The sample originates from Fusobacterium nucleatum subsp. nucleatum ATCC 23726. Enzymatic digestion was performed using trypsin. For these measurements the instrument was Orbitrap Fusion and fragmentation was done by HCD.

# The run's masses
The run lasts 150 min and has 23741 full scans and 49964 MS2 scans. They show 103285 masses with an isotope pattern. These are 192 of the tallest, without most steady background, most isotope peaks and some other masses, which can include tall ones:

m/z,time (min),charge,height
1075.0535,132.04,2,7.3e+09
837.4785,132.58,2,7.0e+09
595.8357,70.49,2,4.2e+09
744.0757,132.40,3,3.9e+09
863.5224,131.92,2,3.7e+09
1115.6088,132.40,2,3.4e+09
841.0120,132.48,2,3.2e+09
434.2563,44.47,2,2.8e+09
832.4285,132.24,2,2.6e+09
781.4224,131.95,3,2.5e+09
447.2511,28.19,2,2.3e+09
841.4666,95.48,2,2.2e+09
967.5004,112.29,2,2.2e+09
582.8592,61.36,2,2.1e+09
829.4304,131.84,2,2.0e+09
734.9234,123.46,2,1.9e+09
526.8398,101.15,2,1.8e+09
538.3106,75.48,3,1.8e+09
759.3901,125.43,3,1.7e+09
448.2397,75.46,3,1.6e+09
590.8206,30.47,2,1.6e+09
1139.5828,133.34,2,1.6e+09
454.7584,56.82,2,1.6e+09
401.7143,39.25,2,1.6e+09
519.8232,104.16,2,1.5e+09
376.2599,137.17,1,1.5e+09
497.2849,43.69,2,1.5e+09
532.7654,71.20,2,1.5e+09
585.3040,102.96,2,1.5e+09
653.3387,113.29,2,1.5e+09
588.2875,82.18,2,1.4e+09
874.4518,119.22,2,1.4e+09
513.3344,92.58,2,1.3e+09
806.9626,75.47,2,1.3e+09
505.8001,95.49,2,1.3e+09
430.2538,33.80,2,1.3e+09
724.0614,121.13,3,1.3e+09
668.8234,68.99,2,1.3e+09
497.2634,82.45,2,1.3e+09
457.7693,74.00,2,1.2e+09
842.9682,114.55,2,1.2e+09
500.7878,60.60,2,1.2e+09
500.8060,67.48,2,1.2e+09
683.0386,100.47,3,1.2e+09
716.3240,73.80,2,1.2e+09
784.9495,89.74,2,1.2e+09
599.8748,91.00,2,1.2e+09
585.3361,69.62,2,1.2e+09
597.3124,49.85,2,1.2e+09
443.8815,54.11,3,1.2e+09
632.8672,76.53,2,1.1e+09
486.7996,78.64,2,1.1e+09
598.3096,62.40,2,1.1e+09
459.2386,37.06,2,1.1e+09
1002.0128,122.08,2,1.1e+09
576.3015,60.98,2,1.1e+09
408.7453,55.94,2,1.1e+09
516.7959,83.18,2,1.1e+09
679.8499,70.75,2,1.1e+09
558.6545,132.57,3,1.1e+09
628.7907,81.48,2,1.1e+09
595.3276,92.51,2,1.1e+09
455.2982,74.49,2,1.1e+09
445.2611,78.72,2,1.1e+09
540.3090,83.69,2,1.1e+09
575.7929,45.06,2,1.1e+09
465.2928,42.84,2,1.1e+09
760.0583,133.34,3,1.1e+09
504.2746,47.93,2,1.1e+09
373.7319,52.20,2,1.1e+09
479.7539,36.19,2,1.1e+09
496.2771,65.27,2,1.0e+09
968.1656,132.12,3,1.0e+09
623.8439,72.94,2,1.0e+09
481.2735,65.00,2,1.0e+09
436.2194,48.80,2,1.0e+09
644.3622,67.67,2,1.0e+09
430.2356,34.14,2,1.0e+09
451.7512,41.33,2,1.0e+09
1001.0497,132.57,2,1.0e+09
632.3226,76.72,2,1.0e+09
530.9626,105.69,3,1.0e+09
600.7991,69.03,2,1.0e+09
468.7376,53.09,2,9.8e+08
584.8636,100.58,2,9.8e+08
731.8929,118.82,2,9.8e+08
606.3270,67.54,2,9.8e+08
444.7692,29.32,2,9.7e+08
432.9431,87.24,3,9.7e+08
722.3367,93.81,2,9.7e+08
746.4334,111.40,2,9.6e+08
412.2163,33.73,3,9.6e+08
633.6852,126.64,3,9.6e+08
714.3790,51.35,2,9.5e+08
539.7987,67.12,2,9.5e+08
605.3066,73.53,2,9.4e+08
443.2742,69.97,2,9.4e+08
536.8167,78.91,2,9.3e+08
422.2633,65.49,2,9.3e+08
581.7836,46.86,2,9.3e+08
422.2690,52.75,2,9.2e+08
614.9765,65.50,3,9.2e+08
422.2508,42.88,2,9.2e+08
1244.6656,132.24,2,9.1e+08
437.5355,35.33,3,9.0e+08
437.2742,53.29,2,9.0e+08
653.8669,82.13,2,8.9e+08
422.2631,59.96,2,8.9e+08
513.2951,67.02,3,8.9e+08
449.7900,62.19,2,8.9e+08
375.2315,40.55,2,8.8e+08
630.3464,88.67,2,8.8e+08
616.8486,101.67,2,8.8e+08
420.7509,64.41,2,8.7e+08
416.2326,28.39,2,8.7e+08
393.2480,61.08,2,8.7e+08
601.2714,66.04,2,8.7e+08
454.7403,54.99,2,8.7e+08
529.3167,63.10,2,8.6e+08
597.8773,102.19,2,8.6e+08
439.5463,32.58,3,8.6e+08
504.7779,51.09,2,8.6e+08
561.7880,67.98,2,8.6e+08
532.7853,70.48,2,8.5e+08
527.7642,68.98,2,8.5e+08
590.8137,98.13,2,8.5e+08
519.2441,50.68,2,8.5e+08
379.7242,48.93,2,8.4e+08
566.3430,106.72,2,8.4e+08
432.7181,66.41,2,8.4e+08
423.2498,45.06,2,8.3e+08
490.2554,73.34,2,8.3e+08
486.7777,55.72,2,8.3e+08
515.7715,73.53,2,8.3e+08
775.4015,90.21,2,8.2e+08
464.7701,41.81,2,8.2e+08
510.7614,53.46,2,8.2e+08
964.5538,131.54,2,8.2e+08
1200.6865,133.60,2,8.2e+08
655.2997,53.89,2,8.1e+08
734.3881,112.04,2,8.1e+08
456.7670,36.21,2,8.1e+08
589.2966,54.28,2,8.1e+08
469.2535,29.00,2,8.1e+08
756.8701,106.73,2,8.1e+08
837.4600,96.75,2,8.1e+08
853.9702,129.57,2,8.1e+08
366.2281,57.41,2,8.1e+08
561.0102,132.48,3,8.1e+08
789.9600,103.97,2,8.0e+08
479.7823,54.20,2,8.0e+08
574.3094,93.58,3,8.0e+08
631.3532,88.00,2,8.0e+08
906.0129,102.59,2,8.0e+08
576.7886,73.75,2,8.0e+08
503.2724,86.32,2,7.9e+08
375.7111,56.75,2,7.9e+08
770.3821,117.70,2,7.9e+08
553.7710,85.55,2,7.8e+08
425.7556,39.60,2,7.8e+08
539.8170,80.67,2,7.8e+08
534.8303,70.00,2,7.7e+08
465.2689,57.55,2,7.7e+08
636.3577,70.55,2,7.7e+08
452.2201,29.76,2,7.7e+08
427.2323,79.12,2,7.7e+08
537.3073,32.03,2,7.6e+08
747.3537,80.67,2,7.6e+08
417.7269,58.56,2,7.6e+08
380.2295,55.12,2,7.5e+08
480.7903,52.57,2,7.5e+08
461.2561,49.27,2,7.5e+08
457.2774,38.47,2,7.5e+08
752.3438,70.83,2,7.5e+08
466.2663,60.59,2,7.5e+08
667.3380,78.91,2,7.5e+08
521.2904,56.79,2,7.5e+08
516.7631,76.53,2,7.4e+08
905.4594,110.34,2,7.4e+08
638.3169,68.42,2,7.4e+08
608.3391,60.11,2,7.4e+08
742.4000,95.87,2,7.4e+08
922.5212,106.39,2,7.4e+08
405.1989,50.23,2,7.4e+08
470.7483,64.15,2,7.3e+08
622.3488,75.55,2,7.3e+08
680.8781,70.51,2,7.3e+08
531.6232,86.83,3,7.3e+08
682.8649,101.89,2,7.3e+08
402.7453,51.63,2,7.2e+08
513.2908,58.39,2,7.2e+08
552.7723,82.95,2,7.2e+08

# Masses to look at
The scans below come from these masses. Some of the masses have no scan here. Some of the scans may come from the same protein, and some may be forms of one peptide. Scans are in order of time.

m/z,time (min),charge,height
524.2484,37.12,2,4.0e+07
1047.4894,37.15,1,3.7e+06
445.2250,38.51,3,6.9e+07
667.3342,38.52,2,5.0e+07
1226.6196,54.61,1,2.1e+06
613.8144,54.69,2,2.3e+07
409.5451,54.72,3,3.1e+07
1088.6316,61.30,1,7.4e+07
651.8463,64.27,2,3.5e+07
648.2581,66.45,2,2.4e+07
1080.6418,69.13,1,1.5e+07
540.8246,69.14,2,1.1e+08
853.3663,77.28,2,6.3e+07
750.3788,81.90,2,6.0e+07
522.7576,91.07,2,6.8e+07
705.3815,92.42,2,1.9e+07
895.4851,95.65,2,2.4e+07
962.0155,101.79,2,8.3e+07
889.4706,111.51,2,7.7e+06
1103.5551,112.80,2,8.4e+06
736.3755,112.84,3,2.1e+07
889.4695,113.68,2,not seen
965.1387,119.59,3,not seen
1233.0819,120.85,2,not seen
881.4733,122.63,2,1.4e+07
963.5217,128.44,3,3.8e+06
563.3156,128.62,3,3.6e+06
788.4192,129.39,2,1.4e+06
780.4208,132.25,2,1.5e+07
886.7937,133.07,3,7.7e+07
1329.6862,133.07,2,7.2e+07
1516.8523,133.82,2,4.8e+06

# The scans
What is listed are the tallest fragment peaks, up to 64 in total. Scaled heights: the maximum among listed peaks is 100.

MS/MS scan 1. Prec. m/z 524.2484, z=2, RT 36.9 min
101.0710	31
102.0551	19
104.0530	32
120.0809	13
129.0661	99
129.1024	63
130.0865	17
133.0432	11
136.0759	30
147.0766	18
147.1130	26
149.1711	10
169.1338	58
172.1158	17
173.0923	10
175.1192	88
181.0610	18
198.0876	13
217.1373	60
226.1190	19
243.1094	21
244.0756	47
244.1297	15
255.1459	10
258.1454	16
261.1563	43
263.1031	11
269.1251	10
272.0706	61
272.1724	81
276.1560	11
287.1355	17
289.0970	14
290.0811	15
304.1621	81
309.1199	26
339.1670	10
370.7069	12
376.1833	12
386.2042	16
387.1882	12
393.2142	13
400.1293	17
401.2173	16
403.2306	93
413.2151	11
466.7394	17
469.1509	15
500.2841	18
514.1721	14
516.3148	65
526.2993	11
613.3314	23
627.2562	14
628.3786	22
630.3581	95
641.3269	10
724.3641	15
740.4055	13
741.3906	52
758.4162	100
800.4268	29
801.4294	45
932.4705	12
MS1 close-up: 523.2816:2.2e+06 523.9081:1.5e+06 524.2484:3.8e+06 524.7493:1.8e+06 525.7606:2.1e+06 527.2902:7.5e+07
ID: EC[Carbamidomethyl]QNLVER [99%]
Fragment ions: 101.0710 (imm(Q)), 102.0551 (a1), 133.0432 (imm(C(cam))), 175.1192 (y1), 243.1094 (int(QN)), 272.0706 (b2-H2O), 287.1355 (y2-NH3), 289.0970 (int(C[Carbamidomethyl]Q)), 290.0811 (b2), 304.1621 (y2), 370.7069 (y6-H2O²⁺), 386.2042 (y3-NH3), 400.1293 (b3-H2O), 403.2306 (y3), 514.1721 (b4-H2O), 516.3148 (y4), 613.3314 (y5-NH3), 627.2562 (b5-H2O), 630.3581 (y5), 740.4055 (y6-H2O), 741.3906 (y6-NH3), 758.4162 (y6)

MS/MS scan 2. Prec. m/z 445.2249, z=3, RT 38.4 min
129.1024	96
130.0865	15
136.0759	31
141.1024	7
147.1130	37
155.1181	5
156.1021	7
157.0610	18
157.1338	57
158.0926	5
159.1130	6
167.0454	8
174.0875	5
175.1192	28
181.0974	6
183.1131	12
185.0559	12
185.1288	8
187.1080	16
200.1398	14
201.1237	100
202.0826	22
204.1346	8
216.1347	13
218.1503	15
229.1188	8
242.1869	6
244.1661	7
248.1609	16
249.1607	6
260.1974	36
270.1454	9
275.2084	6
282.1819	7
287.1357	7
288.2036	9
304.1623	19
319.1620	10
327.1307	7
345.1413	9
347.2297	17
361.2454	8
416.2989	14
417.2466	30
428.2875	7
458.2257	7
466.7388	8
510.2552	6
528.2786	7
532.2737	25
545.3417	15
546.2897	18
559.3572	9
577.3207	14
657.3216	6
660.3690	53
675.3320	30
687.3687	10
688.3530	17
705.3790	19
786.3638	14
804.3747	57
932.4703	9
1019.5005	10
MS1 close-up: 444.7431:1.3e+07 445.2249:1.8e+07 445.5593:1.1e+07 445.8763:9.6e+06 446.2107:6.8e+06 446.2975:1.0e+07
ID: SNLSKEEEIER [99%]
Fragment ions: 158.0926 (y1-NH3), 174.0875 (a2), 175.1192 (y1), 185.0559 (b2-NH3), 202.0826 (b2), 287.1357 (y2-NH3), 304.1623 (y2), 417.2466 (y3), 458.2257 (y7-NH3²⁺), 466.7388 (y7²⁺), 510.2552 (y8²⁺), 528.2786 (y4-H2O), 546.2897 (y4), 657.3216 (y5-H2O), 675.3320 (y5), 786.3638 (y6-H2O), 804.3747 (y6), 932.4703 (y7), 1019.5005 (y8)

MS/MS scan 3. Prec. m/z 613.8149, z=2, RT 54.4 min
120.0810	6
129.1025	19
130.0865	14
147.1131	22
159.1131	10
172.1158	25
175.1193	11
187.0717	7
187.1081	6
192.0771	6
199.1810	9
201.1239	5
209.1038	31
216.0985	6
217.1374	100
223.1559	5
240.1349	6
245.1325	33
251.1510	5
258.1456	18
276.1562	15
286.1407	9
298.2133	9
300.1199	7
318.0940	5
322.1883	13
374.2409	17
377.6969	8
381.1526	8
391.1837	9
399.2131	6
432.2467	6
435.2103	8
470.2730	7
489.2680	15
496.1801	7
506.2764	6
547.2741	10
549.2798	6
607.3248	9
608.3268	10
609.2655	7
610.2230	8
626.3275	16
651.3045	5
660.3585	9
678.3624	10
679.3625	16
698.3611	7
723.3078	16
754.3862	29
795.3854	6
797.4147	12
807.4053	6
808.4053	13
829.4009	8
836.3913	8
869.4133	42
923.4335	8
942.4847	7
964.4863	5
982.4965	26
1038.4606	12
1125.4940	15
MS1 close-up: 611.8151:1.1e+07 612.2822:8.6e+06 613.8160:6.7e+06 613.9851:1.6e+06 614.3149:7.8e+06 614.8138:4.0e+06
ID: MLIDGAHDGGIK [99%]
Fragment ions: 129.1025 (y1-H2O), 130.0865 (y1-NH3), 147.1131 (y1), 209.1038 (int(AH)), 217.1374 (a2), 245.1325 (b2), 286.1407 (int(IDG)), 374.2409 (y4), 377.6969 (y8²⁺), 381.1526 (int(DGAH)), 435.2103 (y9²⁺), 489.2680 (y5), 626.3275 (y6), 754.3862 (y8), 869.4133 (y9), 964.4863 (y10-H2O), 982.4965 (y10)
Likely also present: VSDDEATLMSR (2+, m/z 612.28): 175.1193 (y1), 187.1081 (b2), 506.2764 (y4), 607.3248 (y5), 678.3624 (y6), 807.4053 (y7)

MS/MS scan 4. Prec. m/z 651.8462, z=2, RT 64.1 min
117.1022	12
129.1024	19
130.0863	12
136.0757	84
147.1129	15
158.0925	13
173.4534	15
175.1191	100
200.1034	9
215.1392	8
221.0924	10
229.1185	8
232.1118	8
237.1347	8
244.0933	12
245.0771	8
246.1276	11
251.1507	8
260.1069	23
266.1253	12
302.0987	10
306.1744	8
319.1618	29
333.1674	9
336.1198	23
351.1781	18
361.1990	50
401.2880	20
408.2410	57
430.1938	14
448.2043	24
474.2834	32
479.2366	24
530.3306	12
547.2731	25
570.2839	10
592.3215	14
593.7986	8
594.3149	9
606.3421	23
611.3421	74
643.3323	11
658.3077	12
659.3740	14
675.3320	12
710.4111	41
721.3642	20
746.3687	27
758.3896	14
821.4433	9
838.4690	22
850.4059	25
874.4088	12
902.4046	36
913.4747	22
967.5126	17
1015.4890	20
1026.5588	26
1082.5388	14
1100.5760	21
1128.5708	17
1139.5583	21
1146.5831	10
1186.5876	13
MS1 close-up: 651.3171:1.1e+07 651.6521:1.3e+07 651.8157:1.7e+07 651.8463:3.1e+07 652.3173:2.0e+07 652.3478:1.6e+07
ID: VC[Carbamidomethyl]LDREEILR [99%]
Fragment ions: 158.0925 (y1-NH3), 175.1191 (y1), 232.1118 (a2), 260.1069 (b2), 401.2880 (y3), 408.2410 (y6²⁺), 530.3306 (y4), 593.7986 (y9-NH3²⁺), 643.3323 (precursor-NH3²⁺), 659.3740 (y5), 874.4088 (a7), 902.4046 (b7), 913.4747 (y7-NH3), 1015.4890 (b8), 1026.5588 (y8-NH3), 1100.5760 (a9), 1128.5708 (b9), 1186.5876 (y9-NH3)
Likely also present: NVHQLEELNEAQVEGDK (3+, m/z 651.32): 147.1129 (y1), 319.1618 (y3), 351.1781 (b3), 448.2043 (y4), 479.2366 (b4), 547.2731 (y5), 592.3215 (b5), 675.3320 (y6), 721.3642 (b6), 746.3687 (y7), 850.4059 (b7)

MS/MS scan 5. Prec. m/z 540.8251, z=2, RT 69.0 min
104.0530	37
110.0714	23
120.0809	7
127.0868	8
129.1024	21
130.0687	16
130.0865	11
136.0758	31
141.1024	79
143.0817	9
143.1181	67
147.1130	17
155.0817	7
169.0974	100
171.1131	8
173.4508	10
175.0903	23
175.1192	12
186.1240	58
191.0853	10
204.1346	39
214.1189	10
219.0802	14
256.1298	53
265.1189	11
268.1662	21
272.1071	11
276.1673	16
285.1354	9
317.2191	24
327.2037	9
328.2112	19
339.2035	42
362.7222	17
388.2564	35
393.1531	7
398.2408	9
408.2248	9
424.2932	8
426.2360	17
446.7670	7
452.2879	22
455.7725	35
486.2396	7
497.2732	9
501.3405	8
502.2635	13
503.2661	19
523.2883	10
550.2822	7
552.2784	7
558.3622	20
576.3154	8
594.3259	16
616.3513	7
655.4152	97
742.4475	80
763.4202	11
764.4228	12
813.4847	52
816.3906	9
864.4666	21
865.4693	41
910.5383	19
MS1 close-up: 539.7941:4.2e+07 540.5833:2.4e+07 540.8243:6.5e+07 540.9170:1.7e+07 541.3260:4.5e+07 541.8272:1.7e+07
ID: GIPASPGIAIGK [99%]
Fragment ions: 127.0868 (int(PG-CO)), 129.1024 (y1-H2O), 130.0865 (y1-NH3), 141.1024 (int(PA-CO)), 143.1181 (a2), 147.1130 (y1), 155.0817 (int(PG)), 169.0974 (int(PA)), 171.1131 (b2), 186.1240 (y2-H2O), 204.1346 (y2), 256.1298 (int(PAS)), 268.1662 (b3), 317.2191 (y3), 328.2112 (y7²⁺), 339.2035 (b4), 362.7222 (y8-H2O²⁺), 388.2564 (y4), 398.2408 (y9-H2O²⁺), 408.2248 (b5-H2O), 426.2360 (b5), 446.7670 (y10-H2O²⁺), 452.2879 (int(PGIAI)), 455.7725 (y10²⁺), 501.3405 (y5), 523.2883 (b6), 558.3622 (y6), 655.4152 (y7), 742.4475 (y8), 813.4847 (y9), 910.5383 (y10)

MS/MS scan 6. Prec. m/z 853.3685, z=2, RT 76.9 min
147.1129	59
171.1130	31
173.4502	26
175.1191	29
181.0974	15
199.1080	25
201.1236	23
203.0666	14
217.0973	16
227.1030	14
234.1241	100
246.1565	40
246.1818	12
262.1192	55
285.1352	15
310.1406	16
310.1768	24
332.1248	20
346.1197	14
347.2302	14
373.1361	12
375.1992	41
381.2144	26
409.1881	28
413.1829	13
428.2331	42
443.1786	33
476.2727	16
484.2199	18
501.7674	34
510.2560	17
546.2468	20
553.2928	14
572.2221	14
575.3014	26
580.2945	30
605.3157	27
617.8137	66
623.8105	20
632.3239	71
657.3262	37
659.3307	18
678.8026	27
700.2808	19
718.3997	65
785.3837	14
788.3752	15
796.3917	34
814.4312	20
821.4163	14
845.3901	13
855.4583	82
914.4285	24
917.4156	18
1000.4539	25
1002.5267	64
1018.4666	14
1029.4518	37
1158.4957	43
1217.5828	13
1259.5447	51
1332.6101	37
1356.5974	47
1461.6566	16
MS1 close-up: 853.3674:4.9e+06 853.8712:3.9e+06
ID: DSFPTEDEQFEAYK [99%]
Fragment ions: 147.1129 (y1), 203.0666 (b2), 310.1768 (y2), 332.1248 (b3-H2O), 373.1361 (int(DEQ)), 381.2144 (y3), 443.1786 (int(PTED)), 510.2560 (y4), 572.2221 (int(PTEDE)), 657.3262 (y5), 678.8026 (y11²⁺), 700.2808 (int(PTEDEQ)), 785.3837 (y6), 914.4285 (y7), 1029.4518 (y8), 1158.4957 (y9), 1259.5447 (y10), 1356.5974 (y11)

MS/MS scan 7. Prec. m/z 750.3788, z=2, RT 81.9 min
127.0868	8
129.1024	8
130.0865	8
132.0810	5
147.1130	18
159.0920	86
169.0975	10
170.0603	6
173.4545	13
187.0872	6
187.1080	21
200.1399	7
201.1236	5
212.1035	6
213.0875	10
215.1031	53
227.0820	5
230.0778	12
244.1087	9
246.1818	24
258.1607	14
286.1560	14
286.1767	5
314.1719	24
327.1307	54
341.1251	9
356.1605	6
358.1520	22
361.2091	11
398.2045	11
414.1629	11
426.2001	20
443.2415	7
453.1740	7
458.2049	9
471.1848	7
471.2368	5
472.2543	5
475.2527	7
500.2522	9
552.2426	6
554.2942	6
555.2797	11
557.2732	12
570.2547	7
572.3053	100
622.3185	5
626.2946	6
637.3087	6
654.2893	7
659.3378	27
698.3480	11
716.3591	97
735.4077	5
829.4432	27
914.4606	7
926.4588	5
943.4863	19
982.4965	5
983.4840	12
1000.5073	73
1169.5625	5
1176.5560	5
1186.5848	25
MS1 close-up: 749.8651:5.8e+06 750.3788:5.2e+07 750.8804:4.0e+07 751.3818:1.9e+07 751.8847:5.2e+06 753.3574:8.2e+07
ID: VDVWGNIGSPNDVK [99%]
Fragment ions: 129.1024 (y1-H2O), 130.0865 (y1-NH3), 147.1130 (y1), 159.0920 (imm(W)), 187.1080 (a2), 212.1035 (int(PN)), 215.1031 (b2), 230.0778 (int(ND)), 244.1087 (int(WG)), 246.1818 (y2), 258.1607 (int(VW-CO)), 286.1560 (int(VW)), 286.1767 (a3), 314.1719 (b3), 327.1307 (int(PND)), 358.1520 (int(WGN)), 361.2091 (y3), 414.1629 (int(SPND)), 426.2001 (int(PNDV)), 458.2049 (int(DVWG)), 471.2368 (int(WGNI)), 472.2543 (a4), 475.2527 (y4), 500.2522 (b4), 554.2942 (y5-H2O), 555.2797 (y5-NH3), 557.2732 (b5), 572.3053 (y5), 654.2893 (b6-NH3), 659.3378 (y6), 698.3480 (y7-H2O), 716.3591 (y7), 829.4432 (y8), 926.4588 (y9-NH3), 943.4863 (y9), 982.4965 (y10-H2O), 983.4840 (y10-NH3), 1000.5073 (y10), 1169.5625 (y11-NH3), 1186.5848 (y11)

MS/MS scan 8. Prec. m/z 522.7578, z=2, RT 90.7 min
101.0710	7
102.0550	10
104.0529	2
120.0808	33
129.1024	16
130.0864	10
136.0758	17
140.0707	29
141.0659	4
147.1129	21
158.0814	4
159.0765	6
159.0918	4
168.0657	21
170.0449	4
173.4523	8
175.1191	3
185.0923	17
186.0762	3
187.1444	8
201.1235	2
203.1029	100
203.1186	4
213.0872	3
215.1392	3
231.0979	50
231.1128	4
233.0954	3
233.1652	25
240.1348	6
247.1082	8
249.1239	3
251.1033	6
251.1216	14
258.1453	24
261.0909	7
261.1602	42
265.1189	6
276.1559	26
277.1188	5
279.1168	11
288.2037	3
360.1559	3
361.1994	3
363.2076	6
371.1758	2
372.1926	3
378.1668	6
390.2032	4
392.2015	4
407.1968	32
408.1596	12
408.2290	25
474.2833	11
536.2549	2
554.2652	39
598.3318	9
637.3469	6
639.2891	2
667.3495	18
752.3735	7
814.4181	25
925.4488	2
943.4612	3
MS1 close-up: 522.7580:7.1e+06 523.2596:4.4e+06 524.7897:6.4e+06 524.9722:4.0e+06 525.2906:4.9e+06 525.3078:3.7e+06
ID: TEFLFMEK [99%]
Fragment ions: 102.0550 (imm(E)), 104.0529 (imm(M)), 120.0808 (imm(F)), 129.1024 (y1-H2O), 130.0864 (y1-NH3), 147.1129 (y1), 203.1029 (a2), 213.0872 (b2-H2O), 231.0979 (b2), 233.0954 (int(ME-CO)), 233.1652 (int(FL-CO)), 249.1239 (int(EF-CO)), 251.1216 (int(FM-CO)), 258.1453 (y2-H2O), 261.0909 (int(ME)), 261.1602 (int(FL)), 276.1559 (y2), 277.1188 (int(EF)), 279.1168 (int(FM)), 360.1559 (b3-H2O), 372.1926 (int(EFL-H2O)), 378.1668 (b3), 390.2032 (int(EFL)), 392.2015 (int(LFM)), 407.1968 (y3), 408.1596 (int(FME)), 408.2290 (int(FLF)), 536.2549 (y4-H2O), 554.2652 (y4), 667.3495 (y5), 814.4181 (y6), 925.4488 (y7-H2O), 943.4612 (y7)

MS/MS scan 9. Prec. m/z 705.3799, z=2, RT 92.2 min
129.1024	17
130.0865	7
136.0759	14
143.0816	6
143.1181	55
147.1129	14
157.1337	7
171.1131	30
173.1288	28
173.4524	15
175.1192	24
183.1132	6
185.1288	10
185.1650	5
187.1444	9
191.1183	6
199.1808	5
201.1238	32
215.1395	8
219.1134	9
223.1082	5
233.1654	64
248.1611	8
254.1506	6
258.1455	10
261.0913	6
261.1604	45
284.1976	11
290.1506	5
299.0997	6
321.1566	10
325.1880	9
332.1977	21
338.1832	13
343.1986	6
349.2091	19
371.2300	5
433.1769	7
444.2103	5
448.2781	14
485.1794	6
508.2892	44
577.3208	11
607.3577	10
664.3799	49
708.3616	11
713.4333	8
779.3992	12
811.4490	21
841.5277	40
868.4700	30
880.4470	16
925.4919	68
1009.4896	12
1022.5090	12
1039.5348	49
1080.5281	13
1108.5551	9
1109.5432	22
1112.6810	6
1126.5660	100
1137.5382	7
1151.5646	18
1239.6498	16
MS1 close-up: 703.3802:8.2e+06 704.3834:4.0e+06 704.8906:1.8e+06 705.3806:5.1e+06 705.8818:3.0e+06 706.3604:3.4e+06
ID: GIISNGGFGVGLYR [99%]
Fragment ions: 136.0759 (imm(Y)), 143.1181 (a2), 171.1131 (b2), 173.1288 (int(IS-CO)), 175.1192 (y1), 183.1132 (int(IS-H2O)), 201.1238 (int(IS)), 284.1976 (b3), 321.1566 (y2-NH3), 338.1832 (y2), 371.2300 (b4), 508.2892 (y4), 607.3577 (y5), 664.3799 (y6), 811.4490 (y7), 868.4700 (y8), 925.4919 (y9), 1022.5090 (y10-NH3), 1039.5348 (y10), 1108.5551 (y11-H2O), 1109.5432 (y11-NH3), 1126.5660 (y11), 1239.6498 (y12)
Likely also present: LFAAETAMEVTTK (2+, m/z 706.36): 147.1129 (y1), 248.1611 (y2), 261.1604 (b2), 332.1977 (b3), 349.2091 (y3), 448.2781 (y4), 577.3208 (y5), 708.3616 (y6), 779.3992 (y7), 880.4470 (y8), 1009.4896 (y9), 1080.5281 (y10), 1151.5646 (y11)

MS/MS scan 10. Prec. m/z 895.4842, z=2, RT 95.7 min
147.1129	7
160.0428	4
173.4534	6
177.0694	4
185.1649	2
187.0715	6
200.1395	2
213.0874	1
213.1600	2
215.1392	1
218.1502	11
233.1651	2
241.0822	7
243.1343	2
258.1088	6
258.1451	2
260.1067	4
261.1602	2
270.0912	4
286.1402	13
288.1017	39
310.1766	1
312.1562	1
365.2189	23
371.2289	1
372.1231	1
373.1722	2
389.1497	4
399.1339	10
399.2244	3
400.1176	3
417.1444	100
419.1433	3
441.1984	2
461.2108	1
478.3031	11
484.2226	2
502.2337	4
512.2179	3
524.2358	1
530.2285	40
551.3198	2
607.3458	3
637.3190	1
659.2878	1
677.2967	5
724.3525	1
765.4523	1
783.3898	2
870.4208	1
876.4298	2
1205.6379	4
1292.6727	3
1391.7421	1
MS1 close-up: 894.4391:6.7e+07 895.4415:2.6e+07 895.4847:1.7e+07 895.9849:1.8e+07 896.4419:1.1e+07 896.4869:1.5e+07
ID: GEVIVSPDVETLQIYK [90%]
Fragment ions: 147.1129 (y1), 187.0715 (b2), 258.1451 (a3), 286.1402 (b3), 310.1766 (y2), 371.2289 (a4), 399.2244 (b4), 551.3198 (y4), 765.4523 (y6), 1205.6379 (y10), 1292.6727 (y11), 1391.7421 (y12)

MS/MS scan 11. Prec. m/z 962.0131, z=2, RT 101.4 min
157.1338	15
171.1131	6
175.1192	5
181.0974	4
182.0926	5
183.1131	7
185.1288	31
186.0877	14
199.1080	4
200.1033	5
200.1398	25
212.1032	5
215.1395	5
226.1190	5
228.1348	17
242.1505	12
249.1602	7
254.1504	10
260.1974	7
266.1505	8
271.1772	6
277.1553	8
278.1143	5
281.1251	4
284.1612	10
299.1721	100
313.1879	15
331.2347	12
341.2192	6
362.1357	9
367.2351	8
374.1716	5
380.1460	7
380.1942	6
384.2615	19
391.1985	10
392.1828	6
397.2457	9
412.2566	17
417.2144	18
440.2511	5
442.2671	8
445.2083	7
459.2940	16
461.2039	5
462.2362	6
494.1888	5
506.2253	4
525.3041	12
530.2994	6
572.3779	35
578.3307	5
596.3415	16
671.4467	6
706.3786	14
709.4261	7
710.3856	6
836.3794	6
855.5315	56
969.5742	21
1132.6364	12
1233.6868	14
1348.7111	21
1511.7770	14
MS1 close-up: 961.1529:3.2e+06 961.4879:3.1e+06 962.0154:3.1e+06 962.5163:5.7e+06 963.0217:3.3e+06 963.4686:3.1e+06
ID: IANLYDTYNPSVLQAIK [99%]
Fragment ions: 157.1338 (a2), 185.1288 (b2), 186.0877 (int(AN)), 200.1033 (int(QA)), 200.1398 (int(NL-CO)), 212.1032 (int(NP)), 228.1348 (int(NL)), 242.1505 (int(LQ)), 249.1602 (int(LY-CO)), 260.1974 (y2), 266.1505 (int(PSV-H2O)), 271.1772 (a3), 277.1553 (int(LY)), 278.1143 (int(YN)), 284.1612 (int(PSV)), 299.1721 (b3), 313.1879 (int(LQA)), 331.2347 (y3), 341.2192 (int(VLQ)), 362.1357 (int(YDT-H2O)), 380.1460 (int(YDT)), 384.2615 (a4), 391.1985 (int(NLY)), 392.1828 (int(LYD)), 397.2457 (int(PSVL)), 412.2566 (b4), 442.2671 (y4-NH3), 459.2940 (y4), 462.2362 (int(ANLY)), 494.1888 (int(DTYN)), 506.2253 (int(NLYD)), 525.3041 (int(PSVLQ)), 572.3779 (y5), 596.3415 (int(PSVLQA)), 671.4467 (y6), 855.5315 (y8), 969.5742 (y9), 1132.6364 (y10), 1233.6868 (y11), 1348.7111 (y12), 1511.7770 (y13)

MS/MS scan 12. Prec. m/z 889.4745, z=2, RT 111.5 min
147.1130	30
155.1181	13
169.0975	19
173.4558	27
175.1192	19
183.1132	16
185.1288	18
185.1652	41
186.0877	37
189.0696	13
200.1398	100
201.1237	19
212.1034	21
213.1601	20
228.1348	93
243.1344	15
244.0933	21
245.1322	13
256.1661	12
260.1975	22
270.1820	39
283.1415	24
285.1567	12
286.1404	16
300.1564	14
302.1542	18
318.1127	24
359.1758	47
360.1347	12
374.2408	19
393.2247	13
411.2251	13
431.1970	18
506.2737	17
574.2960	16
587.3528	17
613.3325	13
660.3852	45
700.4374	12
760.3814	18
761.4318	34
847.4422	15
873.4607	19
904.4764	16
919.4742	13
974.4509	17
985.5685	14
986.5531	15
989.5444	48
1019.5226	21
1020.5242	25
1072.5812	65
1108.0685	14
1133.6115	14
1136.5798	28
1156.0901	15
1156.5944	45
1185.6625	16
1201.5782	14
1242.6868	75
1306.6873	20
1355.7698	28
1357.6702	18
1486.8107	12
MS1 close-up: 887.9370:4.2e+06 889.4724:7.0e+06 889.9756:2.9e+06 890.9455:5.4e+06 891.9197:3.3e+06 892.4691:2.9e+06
ID: NIMLGIM[Oxidation]VETPAVAFR [99%]
Fragment ions: 175.1192 (y1), 200.1398 (a2), 228.1348 (b2), 302.1542 (int(MLG)), 359.1758 (b3), 393.2247 (y3), 660.3852 (y6), 761.4318 (y7), 989.5444 (y9), 1072.5812 (y10-CH4SO), 1136.5798 (y10), 1185.6625 (y11-CH4SO), 1242.6868 (y12-CH4SO), 1306.6873 (y12), 1355.7698 (y13-CH4SO), 1486.8107 (y14-CH4SO)

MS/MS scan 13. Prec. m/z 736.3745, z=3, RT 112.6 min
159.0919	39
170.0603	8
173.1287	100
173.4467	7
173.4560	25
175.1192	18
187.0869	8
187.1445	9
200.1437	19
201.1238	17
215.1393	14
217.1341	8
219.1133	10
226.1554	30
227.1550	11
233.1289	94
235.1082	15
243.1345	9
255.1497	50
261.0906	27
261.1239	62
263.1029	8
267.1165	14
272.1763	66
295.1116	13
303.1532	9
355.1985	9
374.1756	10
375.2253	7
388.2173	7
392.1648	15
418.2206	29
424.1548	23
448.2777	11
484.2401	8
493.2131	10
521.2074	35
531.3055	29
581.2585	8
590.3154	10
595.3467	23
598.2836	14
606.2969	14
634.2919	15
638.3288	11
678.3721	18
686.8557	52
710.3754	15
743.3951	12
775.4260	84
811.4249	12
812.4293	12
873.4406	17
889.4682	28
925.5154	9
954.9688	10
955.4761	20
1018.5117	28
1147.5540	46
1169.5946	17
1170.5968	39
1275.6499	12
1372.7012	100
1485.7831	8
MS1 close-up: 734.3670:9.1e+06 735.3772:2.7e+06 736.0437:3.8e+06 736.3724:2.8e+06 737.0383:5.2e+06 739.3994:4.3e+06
ID: SLPYMELPKEENPFLGWR picked at isotope +1 [99%]
Fragment ions: 159.0919 (imm(W)), 173.1287 (a2), 175.1192 (y1), 201.1238 (b2), 215.1393 (int(EL-CO)), 226.1554 (int(PK)), 233.1289 (int(PY-CO)), 243.1345 (int(EL)), 261.0906 (int(ME)), 261.1239 (int(PY)), 267.1165 (int(YM-CO)), 295.1116 (int(YM)), 355.1985 (int(PKE)), 374.1756 (int(MEL)), 388.2173 (y6²⁺), 392.1648 (int(PYM)), 418.2206 (y3), 424.1548 (int(YME)), 484.2401 (int(PKEE)), 521.2074 (int(PYME)), 531.3055 (y4), 598.2836 (int(PKEEN)), 634.2919 (int(PYMEL)), 638.3288 (y10²⁺), 678.3721 (y5), 686.8557 (y11²⁺), 743.3951 (y12²⁺), 775.4260 (y6), 873.4406 (y14²⁺), 889.4682 (y7), 954.9688 (y15²⁺), 955.4761 (y15²⁺ 13C), 1018.5117 (y8), 1147.5540 (y9), 1170.5968 (b10-H2O), 1275.6499 (y10), 1372.7012 (y11), 1485.7831 (y12)

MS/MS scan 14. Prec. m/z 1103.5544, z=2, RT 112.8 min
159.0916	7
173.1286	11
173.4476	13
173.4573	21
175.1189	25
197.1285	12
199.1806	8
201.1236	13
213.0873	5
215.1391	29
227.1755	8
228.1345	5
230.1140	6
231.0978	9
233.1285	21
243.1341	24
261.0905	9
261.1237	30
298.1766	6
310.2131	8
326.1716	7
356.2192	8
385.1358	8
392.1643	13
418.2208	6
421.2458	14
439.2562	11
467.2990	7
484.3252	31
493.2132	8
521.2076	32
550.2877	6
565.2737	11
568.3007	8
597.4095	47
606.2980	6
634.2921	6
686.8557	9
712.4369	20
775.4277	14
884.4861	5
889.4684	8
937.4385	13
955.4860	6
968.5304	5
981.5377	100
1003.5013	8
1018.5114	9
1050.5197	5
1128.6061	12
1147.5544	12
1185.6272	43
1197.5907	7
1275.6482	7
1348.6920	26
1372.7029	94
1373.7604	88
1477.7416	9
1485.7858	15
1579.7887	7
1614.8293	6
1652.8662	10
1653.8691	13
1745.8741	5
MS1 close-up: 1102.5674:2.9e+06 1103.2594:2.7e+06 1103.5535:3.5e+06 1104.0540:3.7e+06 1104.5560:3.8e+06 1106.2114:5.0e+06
ID: SLPYMELPKEENPFLGWR [99%]
Fragment ions: 159.0916 (imm(W)), 173.1286 (a2), 175.1189 (y1), 201.1236 (b2), 298.1766 (b3), 392.1643 (int(PYM)), 418.2208 (y3), 521.2076 (int(PYME)), 565.2737 (y9-H2O²⁺), 634.2921 (int(PYMEL)), 686.8557 (y11²⁺), 775.4277 (y6), 889.4684 (y7), 1003.5013 (y16²⁺), 1018.5114 (y8), 1147.5544 (y9), 1275.6482 (y10), 1372.7029 (y11), 1485.7858 (y12), 1614.8293 (y13), 1745.8741 (y14)

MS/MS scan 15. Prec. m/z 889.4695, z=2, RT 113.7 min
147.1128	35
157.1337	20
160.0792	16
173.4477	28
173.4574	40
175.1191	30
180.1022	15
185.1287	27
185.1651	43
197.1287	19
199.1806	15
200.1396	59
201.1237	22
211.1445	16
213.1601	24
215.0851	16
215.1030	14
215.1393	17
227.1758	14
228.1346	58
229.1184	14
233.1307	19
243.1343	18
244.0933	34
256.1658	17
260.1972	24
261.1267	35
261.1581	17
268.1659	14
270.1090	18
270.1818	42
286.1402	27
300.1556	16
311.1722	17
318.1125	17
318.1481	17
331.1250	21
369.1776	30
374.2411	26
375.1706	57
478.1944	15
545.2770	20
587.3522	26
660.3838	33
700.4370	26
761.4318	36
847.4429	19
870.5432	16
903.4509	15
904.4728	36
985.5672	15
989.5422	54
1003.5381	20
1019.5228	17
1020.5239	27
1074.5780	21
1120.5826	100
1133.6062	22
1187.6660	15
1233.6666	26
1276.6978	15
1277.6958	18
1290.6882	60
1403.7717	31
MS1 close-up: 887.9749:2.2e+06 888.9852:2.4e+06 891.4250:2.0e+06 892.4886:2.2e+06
Same precursor as scan 12, but 2 min later. A modification may sit on another residue here, which would move the fragments between the two sites. The peaks in common include that scan's b2, y1, y6, y7 and y9.
ID: NIM[Oxidation]LGIMVETPAVAFR [99%]
Fragment ions: 175.1191 (y1), 200.1396 (a2), 228.1346 (b2), 268.1659 (int(PAV)), 311.1722 (b3-CH4SO), 318.1481 (int(M[Oxidation]LG)), 375.1706 (b3), 545.2770 (b5), 660.3838 (y6), 761.4318 (y7), 989.5422 (y9), 1120.5826 (y10), 1233.6666 (y11), 1290.6882 (y12), 1403.7717 (y13)

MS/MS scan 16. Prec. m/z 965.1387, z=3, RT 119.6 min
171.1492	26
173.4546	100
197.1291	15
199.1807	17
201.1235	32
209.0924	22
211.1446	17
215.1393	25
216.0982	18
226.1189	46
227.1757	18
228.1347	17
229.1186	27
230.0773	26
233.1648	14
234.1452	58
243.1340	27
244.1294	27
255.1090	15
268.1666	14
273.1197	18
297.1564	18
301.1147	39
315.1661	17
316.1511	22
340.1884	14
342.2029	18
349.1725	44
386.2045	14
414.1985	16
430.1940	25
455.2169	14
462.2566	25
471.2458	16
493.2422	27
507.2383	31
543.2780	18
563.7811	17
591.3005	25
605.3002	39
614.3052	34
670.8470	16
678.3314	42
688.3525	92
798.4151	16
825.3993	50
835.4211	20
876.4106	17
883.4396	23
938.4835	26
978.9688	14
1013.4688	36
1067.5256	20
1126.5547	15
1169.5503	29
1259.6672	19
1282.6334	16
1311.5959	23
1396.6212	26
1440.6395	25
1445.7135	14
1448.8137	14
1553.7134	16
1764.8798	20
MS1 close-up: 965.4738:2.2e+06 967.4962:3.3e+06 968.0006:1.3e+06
ID: DKADIFEGHITLLEDEELFSEIDSK [99%]
Fragment ions: 197.1291 (int(IT-H2O)), 199.1807 (int(LL-CO)), 201.1235 (int(DI-CO)), 215.1393 (int(IT)), 226.1189 (b2-H2O), 227.1757 (int(LL)), 229.1186 (int(DI)), 234.1452 (y2), 243.1340 (int(LE)), 244.1294 (b2), 297.1564 (b3-H2O), 315.1661 (b3), 316.1511 (int(IDS)), 349.1725 (y3), 430.1940 (b4), 462.2566 (y4), 471.2458 (int(LLED)), 507.2383 (b9²⁺), 543.2780 (b5), 563.7811 (b10²⁺), 591.3005 (y5), 605.3002 (b11-H2O²⁺), 614.3052 (b11²⁺), 670.8470 (b12²⁺), 678.3314 (y6), 825.3993 (y7), 876.4106 (b8), 938.4835 (y8), 1013.4688 (b9), 1067.5256 (y9), 1126.5547 (b10), 1311.5959 (y11), 1440.6395 (y12), 1553.7134 (y13)
Likely also present: DGGAIAYLGNYFPLEDSK (2+, m/z 965.46): 230.0773 (b3), 301.1147 (b4), 414.1985 (b5), 688.3525 (y6), 835.4211 (y7), 1169.5503 (y10), 1282.6334 (y11)

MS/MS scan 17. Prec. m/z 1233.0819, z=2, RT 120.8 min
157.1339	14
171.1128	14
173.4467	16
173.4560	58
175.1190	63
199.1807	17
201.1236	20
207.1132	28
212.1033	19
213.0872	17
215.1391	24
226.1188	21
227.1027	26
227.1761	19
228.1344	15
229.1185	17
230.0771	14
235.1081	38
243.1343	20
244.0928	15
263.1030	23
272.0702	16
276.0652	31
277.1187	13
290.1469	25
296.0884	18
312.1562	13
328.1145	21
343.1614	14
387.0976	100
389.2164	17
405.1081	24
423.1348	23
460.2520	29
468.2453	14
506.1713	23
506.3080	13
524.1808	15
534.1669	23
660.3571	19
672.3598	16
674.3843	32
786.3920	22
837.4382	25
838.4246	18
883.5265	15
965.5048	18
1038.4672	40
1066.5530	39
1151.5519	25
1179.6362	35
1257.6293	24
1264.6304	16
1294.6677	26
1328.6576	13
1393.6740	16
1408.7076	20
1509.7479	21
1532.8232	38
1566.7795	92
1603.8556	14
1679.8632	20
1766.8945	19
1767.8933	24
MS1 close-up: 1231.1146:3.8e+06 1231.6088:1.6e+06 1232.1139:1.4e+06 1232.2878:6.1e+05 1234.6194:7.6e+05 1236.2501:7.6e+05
ID: EC[Carbamidomethyl]DFFSIGTNDLTQYTLAVDR [90%]
Fragment ions: 171.1128 (int(IG)), 175.1190 (y1), 201.1236 (int(SI)), 207.1132 (int(FS-CO)), 215.1391 (int(LT)), 229.1185 (int(DL)), 230.0771 (int(ND)), 235.1081 (int(FS)), 263.1030 (int(DF)), 272.0702 (b2-H2O), 276.0652 (int(C[Carbamidomethyl]D)), 290.1469 (y2), 343.1614 (int(NDL)), 387.0976 (b3-H2O), 389.2164 (y3), 405.1081 (b3), 423.1348 (int(C[Carbamidomethyl]DF)), 460.2520 (y4), 534.1669 (b4-H2O), 674.3843 (y6), 965.5048 (y8), 1066.5530 (y9), 1179.6362 (y10), 1294.6677 (y11), 1408.7076 (y12), 1509.7479 (y13), 1566.7795 (y14), 1679.8632 (y15), 1766.8945 (y16), 1767.8933 (y16 13C)

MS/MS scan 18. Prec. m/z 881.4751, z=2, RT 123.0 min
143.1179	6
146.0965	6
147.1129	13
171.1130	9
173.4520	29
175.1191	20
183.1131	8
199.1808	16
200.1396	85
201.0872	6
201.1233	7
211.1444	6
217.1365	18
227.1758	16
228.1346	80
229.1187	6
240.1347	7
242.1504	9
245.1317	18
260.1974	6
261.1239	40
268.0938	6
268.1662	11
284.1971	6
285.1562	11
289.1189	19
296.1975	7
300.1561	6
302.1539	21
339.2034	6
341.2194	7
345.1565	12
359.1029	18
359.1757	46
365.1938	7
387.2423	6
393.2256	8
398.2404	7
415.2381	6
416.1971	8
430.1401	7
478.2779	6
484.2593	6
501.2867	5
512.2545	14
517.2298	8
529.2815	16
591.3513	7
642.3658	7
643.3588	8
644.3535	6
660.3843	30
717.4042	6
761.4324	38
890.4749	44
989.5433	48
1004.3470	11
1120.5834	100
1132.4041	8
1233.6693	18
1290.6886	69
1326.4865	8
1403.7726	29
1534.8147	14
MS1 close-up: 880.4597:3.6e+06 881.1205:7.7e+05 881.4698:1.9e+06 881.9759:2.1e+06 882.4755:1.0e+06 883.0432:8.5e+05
Compared with scan 15, this peptide measures about 15.99 Da lighter. The peaks in common include scan 15's y1, y6, y7, y9, y10, y11, y12 and y13. Shifted by that mass: that scan's b3 to 359.1757, b5 to 529.2815.
ID: NIMLGIMVETPAVAFR [99%]
Fragment ions: 143.1179 (int(LG-CO)), 171.1130 (int(LG)), 175.1191 (y1), 200.1396 (a2), 201.1233 (int(VE-CO)), 217.1365 (int(IM-CO)), 228.1346 (b2), 229.1187 (int(VE)), 242.1504 (int(AVA)), 245.1317 (int(IM)), 268.1662 (int(PAV)), 284.1971 (int(LGI)), 302.1539 (int(MLG)), 339.2034 (int(PAVA)), 359.1757 (b3), 393.2256 (y3), 415.2381 (int(IMLG)), 501.2867 (a5), 512.2545 (b5-NH3), 529.2815 (b5), 642.3658 (b6), 643.3588 (y6-NH3), 660.3843 (y6), 761.4324 (y7), 890.4749 (y8), 989.5433 (y9), 1120.5834 (y10), 1233.6693 (y11), 1290.6886 (y12), 1403.7726 (y13), 1534.8147 (y14)

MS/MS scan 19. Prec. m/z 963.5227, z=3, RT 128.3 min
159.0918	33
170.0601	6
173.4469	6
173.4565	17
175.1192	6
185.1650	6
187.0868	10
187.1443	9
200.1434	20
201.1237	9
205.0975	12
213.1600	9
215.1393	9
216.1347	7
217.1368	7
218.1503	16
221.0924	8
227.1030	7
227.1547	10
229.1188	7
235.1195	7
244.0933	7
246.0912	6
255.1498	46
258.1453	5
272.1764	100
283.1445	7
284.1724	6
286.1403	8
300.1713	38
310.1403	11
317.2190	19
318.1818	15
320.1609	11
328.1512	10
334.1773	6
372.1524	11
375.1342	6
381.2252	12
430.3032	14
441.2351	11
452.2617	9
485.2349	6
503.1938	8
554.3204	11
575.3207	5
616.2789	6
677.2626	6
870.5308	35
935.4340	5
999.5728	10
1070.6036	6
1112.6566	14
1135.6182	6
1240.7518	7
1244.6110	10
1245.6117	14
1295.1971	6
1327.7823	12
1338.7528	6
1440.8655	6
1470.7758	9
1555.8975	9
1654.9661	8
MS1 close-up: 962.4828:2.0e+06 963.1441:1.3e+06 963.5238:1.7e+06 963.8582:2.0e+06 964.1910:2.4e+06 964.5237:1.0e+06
ID: WLYGVMNEQIVDLSKLEPETIIVAK [99%]
Fragment ions: 159.0918 (imm(W)), 185.1650 (int(IV-CO)), 187.1443 (int(TI-CO)), 201.1237 (y2-NH3), 213.1600 (int(IV)), 215.1393 (int(TI)), 216.1347 (int(SK)), 218.1503 (y2), 221.0924 (int(YG)), 227.1030 (int(EP)), 229.1188 (int(DL)), 244.0933 (int(NE)), 246.0912 (int(MN)), 272.1764 (a2), 300.1713 (b2), 310.1403 (int(PET-H2O)), 317.2190 (y3), 320.1609 (int(YGV)), 328.1512 (int(PET)), 334.1773 (int(LYG)), 372.1524 (int(NEQ)), 375.1342 (int(MNE)), 430.3032 (y4), 441.2351 (int(PETI)), 485.2349 (int(NEQI)), 503.1938 (int(MNEQ)), 554.3204 (int(PETII)), 870.5308 (y8), 999.5728 (y9), 1112.6566 (y10), 1135.6182 (y20²⁺), 1240.7518 (y11), 1295.1971 (y23²⁺), 1327.7823 (y12), 1440.8655 (y13), 1555.8975 (y14), 1654.9661 (y15)

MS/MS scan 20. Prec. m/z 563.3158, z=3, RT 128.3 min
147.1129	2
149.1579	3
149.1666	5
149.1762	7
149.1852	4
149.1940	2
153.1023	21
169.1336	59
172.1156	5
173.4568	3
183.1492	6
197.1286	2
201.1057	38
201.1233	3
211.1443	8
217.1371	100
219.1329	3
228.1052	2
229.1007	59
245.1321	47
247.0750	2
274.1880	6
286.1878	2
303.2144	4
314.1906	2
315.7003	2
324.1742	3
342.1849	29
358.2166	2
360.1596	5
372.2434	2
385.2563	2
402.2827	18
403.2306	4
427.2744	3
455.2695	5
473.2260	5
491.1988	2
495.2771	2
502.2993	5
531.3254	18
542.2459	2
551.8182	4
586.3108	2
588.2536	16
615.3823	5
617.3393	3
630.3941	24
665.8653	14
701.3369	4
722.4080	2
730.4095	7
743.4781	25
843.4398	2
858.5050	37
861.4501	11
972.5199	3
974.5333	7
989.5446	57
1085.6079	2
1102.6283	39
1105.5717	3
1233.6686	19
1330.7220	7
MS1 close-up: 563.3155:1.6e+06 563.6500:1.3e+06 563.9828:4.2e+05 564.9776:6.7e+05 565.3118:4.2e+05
ID: IMLPMIMDIVEVRK [99%]
Fragment ions: 147.1129 (y1), 183.1492 (int(LP-CO)), 201.1057 (int(PM-CO)), 211.1443 (int(LP)), 217.1371 (a2), 229.1007 (int(PM)), 245.1321 (b2), 247.0750 (int(MD)), 286.1878 (y2-NH3), 303.2144 (y2), 315.7003 (y5²⁺), 342.1849 (int(MLP)), 358.2166 (b3), 360.1596 (int(IMD)), 372.2434 (y6²⁺), 385.2563 (y3-NH3), 402.2827 (y3), 427.2744 (a4), 455.2695 (b4), 473.2260 (int(MLPM)), 491.1988 (int(MIMD)), 495.2771 (y8²⁺), 531.3254 (y4), 551.8182 (y9²⁺), 586.3108 (b5), 588.2536 (int(PMIMD)), 617.3393 (y10²⁺), 630.3941 (y5), 665.8653 (y11²⁺), 701.3369 (int(PMIMDI)), 722.4080 (y12²⁺), 743.4781 (y6), 858.5050 (y7), 972.5199 (y8-NH3), 989.5446 (y8), 1085.6079 (y9-NH3), 1102.6283 (y9), 1233.6686 (y10), 1330.7220 (y11)

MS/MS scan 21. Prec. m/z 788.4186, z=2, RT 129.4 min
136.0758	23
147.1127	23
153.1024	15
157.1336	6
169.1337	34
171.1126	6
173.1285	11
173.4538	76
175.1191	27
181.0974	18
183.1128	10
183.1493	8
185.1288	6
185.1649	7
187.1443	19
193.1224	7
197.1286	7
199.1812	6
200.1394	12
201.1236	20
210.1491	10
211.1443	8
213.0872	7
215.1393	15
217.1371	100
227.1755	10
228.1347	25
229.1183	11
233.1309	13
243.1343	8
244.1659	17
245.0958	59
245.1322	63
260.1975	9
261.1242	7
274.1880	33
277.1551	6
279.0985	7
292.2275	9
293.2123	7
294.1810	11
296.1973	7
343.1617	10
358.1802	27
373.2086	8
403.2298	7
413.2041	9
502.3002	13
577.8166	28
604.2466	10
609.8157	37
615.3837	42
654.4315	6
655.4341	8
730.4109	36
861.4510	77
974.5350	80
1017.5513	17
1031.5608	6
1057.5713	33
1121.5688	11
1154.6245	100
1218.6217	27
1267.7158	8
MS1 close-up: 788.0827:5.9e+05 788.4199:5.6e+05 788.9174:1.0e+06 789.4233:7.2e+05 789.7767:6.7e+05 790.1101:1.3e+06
Relative to scan 20, the neutral mass is about 112.10 Da lighter. Recurring here: that scan's b2. Shifted by that mass, divided by the ion's charge: scan 20's y10 to 1121.5688 (y9 here), y11 to 1218.6217 (y10 here), y11²⁺ to 609.8157 (y10²⁺ here).
ID: IMLPM[Oxidation]IMDIVEVR [99%]
Fragment ions: 175.1191 (y1), 217.1371 (a2), 245.1322 (b2), 274.1880 (y2), 358.1802 (int(LPM[Oxidation])), 403.2298 (y3), 502.3002 (y4), 577.8166 (y10-CH4SO²⁺), 604.2466 (int(PM[Oxidation]IMD)), 609.8157 (y10²⁺), 615.3837 (y5), 730.4109 (y6), 861.4510 (y7), 974.5350 (y8), 1057.5713 (y9-CH4SO), 1121.5688 (y9), 1154.6245 (y10-CH4SO), 1218.6217 (y10), 1267.7158 (y11-CH4SO)

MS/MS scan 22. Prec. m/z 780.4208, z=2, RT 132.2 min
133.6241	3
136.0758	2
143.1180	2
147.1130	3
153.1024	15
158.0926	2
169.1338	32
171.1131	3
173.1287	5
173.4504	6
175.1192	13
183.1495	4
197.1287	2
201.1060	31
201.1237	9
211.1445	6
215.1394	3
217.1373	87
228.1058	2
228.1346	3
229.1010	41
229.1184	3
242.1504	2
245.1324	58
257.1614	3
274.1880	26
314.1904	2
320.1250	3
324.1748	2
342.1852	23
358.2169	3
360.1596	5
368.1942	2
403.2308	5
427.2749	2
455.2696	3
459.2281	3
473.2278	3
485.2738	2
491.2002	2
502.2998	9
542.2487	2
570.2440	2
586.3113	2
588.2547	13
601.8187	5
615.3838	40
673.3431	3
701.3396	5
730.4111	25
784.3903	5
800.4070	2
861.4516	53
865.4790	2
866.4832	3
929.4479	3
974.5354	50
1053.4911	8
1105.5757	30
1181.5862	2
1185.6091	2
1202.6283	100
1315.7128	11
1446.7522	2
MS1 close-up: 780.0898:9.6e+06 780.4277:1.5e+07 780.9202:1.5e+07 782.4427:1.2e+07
Against scan 21, the neutral mass is about 16.00 Da lighter. Shared peaks include scan 21's y1, y2, y3, y4, y5, y6, y7 and y8. Shifted by that mass, divided by the ion's charge: scan 21's y9 to 1105.5757, y10 to 1202.6283, y10²⁺ to 601.8187.
ID: IMLPMIMDIVEVR [99%]
Fragment ions: 158.0926 (y1-NH3), 175.1192 (y1), 183.1495 (int(LP-CO)), 201.1060 (int(PM-CO)), 201.1237 (int(DI-CO)), 211.1445 (int(LP)), 217.1373 (a2), 229.1010 (int(PM)), 229.1184 (int(DI)), 245.1324 (b2), 257.1614 (y2-NH3), 274.1880 (y2), 342.1852 (int(MLP)), 358.2169 (b3), 360.1596 (int(IMD)), 403.2308 (y3), 427.2749 (a4), 455.2696 (b4), 459.2281 (int(MDIV)), 473.2278 (int(MLPM)), 485.2738 (y4-NH3), 491.2002 (int(MIMD)), 502.2998 (y4), 586.3113 (b5), 588.2547 (int(PMIMD)), 601.8187 (y10²⁺), 615.3838 (y5), 701.3396 (int(PMIMDI)), 730.4111 (y6), 861.4516 (y7), 974.5354 (y8), 1105.5757 (y9), 1185.6091 (y10-NH3), 1202.6283 (y10), 1315.7128 (y11), 1446.7522 (y12)

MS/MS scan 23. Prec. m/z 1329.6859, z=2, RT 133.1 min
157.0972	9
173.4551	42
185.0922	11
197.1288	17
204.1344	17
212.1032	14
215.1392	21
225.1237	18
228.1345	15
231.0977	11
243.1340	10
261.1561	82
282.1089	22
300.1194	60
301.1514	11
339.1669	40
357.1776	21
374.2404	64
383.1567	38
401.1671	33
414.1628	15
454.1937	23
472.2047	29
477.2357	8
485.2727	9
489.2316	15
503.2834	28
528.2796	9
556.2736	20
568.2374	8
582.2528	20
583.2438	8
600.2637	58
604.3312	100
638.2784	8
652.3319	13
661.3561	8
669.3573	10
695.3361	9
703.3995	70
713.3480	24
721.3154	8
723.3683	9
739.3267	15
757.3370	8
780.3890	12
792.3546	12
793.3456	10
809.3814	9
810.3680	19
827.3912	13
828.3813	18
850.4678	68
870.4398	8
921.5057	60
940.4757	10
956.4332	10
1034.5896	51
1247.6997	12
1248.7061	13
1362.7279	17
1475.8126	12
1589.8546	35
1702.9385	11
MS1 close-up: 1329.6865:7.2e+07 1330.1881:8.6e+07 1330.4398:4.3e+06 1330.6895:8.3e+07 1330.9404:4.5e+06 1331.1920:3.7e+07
ID: ELNPSDTAQINLDNVLAFVTEIGGK [99%]
Fragment ions: 157.0972 (int(PS-CO)), 185.0922 (int(PS)), 204.1344 (y2), 212.1032 (int(NP)), 215.1392 (a2), 225.1237 (b2-H2O), 228.1345 (int(LN)), 231.0977 (int(TE)), 243.1340 (b2), 261.1561 (y3), 282.1089 (int(PSD-H2O)), 300.1194 (int(PSD)), 301.1514 (int(TAQ)), 339.1669 (b3-H2O), 357.1776 (b3), 374.2404 (y4), 401.1671 (int(PSDT)), 414.1628 (int(NPSD)), 472.2047 (int(PSDTA)), 477.2357 (int(FVTE)), 485.2727 (y5-H2O), 503.2834 (y5), 600.2637 (int(PSDTAQ)), 604.3312 (y6), 638.2784 (b6-H2O), 703.3995 (y7), 739.3267 (b7-H2O), 757.3370 (b7), 810.3680 (b8-H2O), 828.3813 (b8), 850.4678 (y8), 921.5057 (y9), 956.4332 (b9), 1034.5896 (y10), 1247.6997 (y12), 1248.7061 (y12 13C), 1362.7279 (y13), 1475.8126 (y14), 1589.8546 (y15), 1702.9385 (y16)

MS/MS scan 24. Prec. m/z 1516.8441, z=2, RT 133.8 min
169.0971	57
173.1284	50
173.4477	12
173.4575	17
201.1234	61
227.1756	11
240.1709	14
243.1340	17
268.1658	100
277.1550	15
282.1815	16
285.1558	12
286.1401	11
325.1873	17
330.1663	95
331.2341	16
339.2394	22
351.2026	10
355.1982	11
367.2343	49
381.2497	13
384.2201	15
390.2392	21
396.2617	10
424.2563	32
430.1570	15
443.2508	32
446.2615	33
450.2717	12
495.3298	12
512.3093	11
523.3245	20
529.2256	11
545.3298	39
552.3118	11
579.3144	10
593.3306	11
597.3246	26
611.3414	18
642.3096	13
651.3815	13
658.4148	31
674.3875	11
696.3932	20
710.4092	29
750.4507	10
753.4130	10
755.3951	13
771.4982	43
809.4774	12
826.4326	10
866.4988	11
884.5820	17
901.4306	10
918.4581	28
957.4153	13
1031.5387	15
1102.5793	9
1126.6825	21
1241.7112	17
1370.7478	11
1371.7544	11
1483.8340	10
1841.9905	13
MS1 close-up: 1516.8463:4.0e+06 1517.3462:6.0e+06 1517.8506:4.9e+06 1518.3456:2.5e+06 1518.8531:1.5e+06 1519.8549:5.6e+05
ID: SLELPAVVGVGAVLDELEDNQILIVDALK [70%] or SLELPAVVGVGAVLDELEDNQILIVDAIK [25%]
Fragment ions for the first candidate: 169.0971 (int(PA)), 173.1284 (a2), 201.1234 (b2), 227.1756 (int(IL)), 243.1340 (int(LE)), 268.1658 (int(PAV)), 282.1815 (int(LPA)), 285.1558 (int(GVGA)), 286.1401 (int(VDA)), 330.1663 (b3), 331.2341 (y3), 367.2343 (int(PAVV)), 381.2497 (int(LPAV)), 424.2563 (int(PAVVG)), 443.2508 (b4), 446.2615 (y4), 523.3245 (int(PAVVGV)), 545.3298 (y5), 593.3306 (b6-H2O), 611.3414 (b6), 658.4148 (y6), 710.4092 (b7), 771.4982 (y7), 809.4774 (b8), 866.4988 (b9), 884.5820 (y8), 1126.6825 (y10), 1241.7112 (y11), 1370.7478 (y12), 1371.7544 (y12 13C), 1483.8340 (y13)

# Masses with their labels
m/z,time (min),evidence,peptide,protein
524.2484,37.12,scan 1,EC[Carbamidomethyl]QNLVER,ptsP
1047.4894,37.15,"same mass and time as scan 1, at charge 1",EC[Carbamidomethyl]QNLVER,ptsP
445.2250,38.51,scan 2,SNLSKEEEIER,ptsP
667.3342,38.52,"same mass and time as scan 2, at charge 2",SNLSKEEEIER,ptsP
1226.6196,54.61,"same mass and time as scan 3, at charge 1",MLIDGAHDGGIK,ptsP
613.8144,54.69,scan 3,MLIDGAHDGGIK,ptsP
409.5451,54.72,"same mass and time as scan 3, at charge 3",MLIDGAHDGGIK,ptsP
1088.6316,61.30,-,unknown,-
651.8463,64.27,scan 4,VC[Carbamidomethyl]LDREEILR,ptsP
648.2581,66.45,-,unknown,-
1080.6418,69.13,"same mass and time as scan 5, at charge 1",GIPASPGIAIGK,ptsP
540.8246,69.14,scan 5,GIPASPGIAIGK,ptsP
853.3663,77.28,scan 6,DSFPTEDEQFEAYK,ptsP
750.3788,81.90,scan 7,VDVWGNIGSPNDVK,ptsP
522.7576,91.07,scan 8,TEFLFMEK,ptsP
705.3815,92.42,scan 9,GIISNGGFGVGLYR,ptsP
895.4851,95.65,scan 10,GEVIVSPDVETLQIYK,ptsP
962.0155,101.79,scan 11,IANLYDTYNPSVLQAIK,ptsP
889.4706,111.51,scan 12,NIMLGIM[Oxidation]VETPAVAFR,ptsP
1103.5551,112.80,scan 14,SLPYMELPKEENPFLGWR,ptsP
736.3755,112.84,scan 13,SLPYMELPKEENPFLGWR picked at isotope +1,ptsP
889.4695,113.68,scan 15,NIM[Oxidation]LGIMVETPAVAFR,ptsP
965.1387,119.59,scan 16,DKADIFEGHITLLEDEELFSEIDSK,ptsP
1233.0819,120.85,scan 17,EC[Carbamidomethyl]DFFSIGTNDLTQYTLAVDR,ptsP
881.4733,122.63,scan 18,NIMLGIMVETPAVAFR,ptsP
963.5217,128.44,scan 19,WLYGVMNEQIVDLSKLEPETIIVAK,ptsP
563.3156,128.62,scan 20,IMLPMIMDIVEVRK,ptsP
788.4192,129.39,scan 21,IMLPM[Oxidation]IMDIVEVR,ptsP
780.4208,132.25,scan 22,IMLPMIMDIVEVR,ptsP
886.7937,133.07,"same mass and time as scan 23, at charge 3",ELNPSDTAQINLDNVLAFVTEIGGK,ptsP
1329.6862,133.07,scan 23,ELNPSDTAQINLDNVLAFVTEIGGK,ptsP
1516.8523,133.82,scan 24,SLELPAVVGVGAVLDELEDNQILIVDALK (I or L uncertain),ptsP

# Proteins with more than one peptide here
- Scans 1, 2, 3, 4, 5, 6, 7, 8, 9, 10, 11, 12, 13, 14, 15, 16, 17, 18, 19, 20, 21, 22, 23 and 24: 20 peptides of Phosphoenolpyruvate-protein phosphotransferase (ptsP, D5RFR8). These scans cover residues 9-20, 35-45, 71-95, 140-189, 199-243, 272-321, 344-361, 365-374, 391-404, 426-441, 448-468, 473-501 and 547-554 of its 575 residues.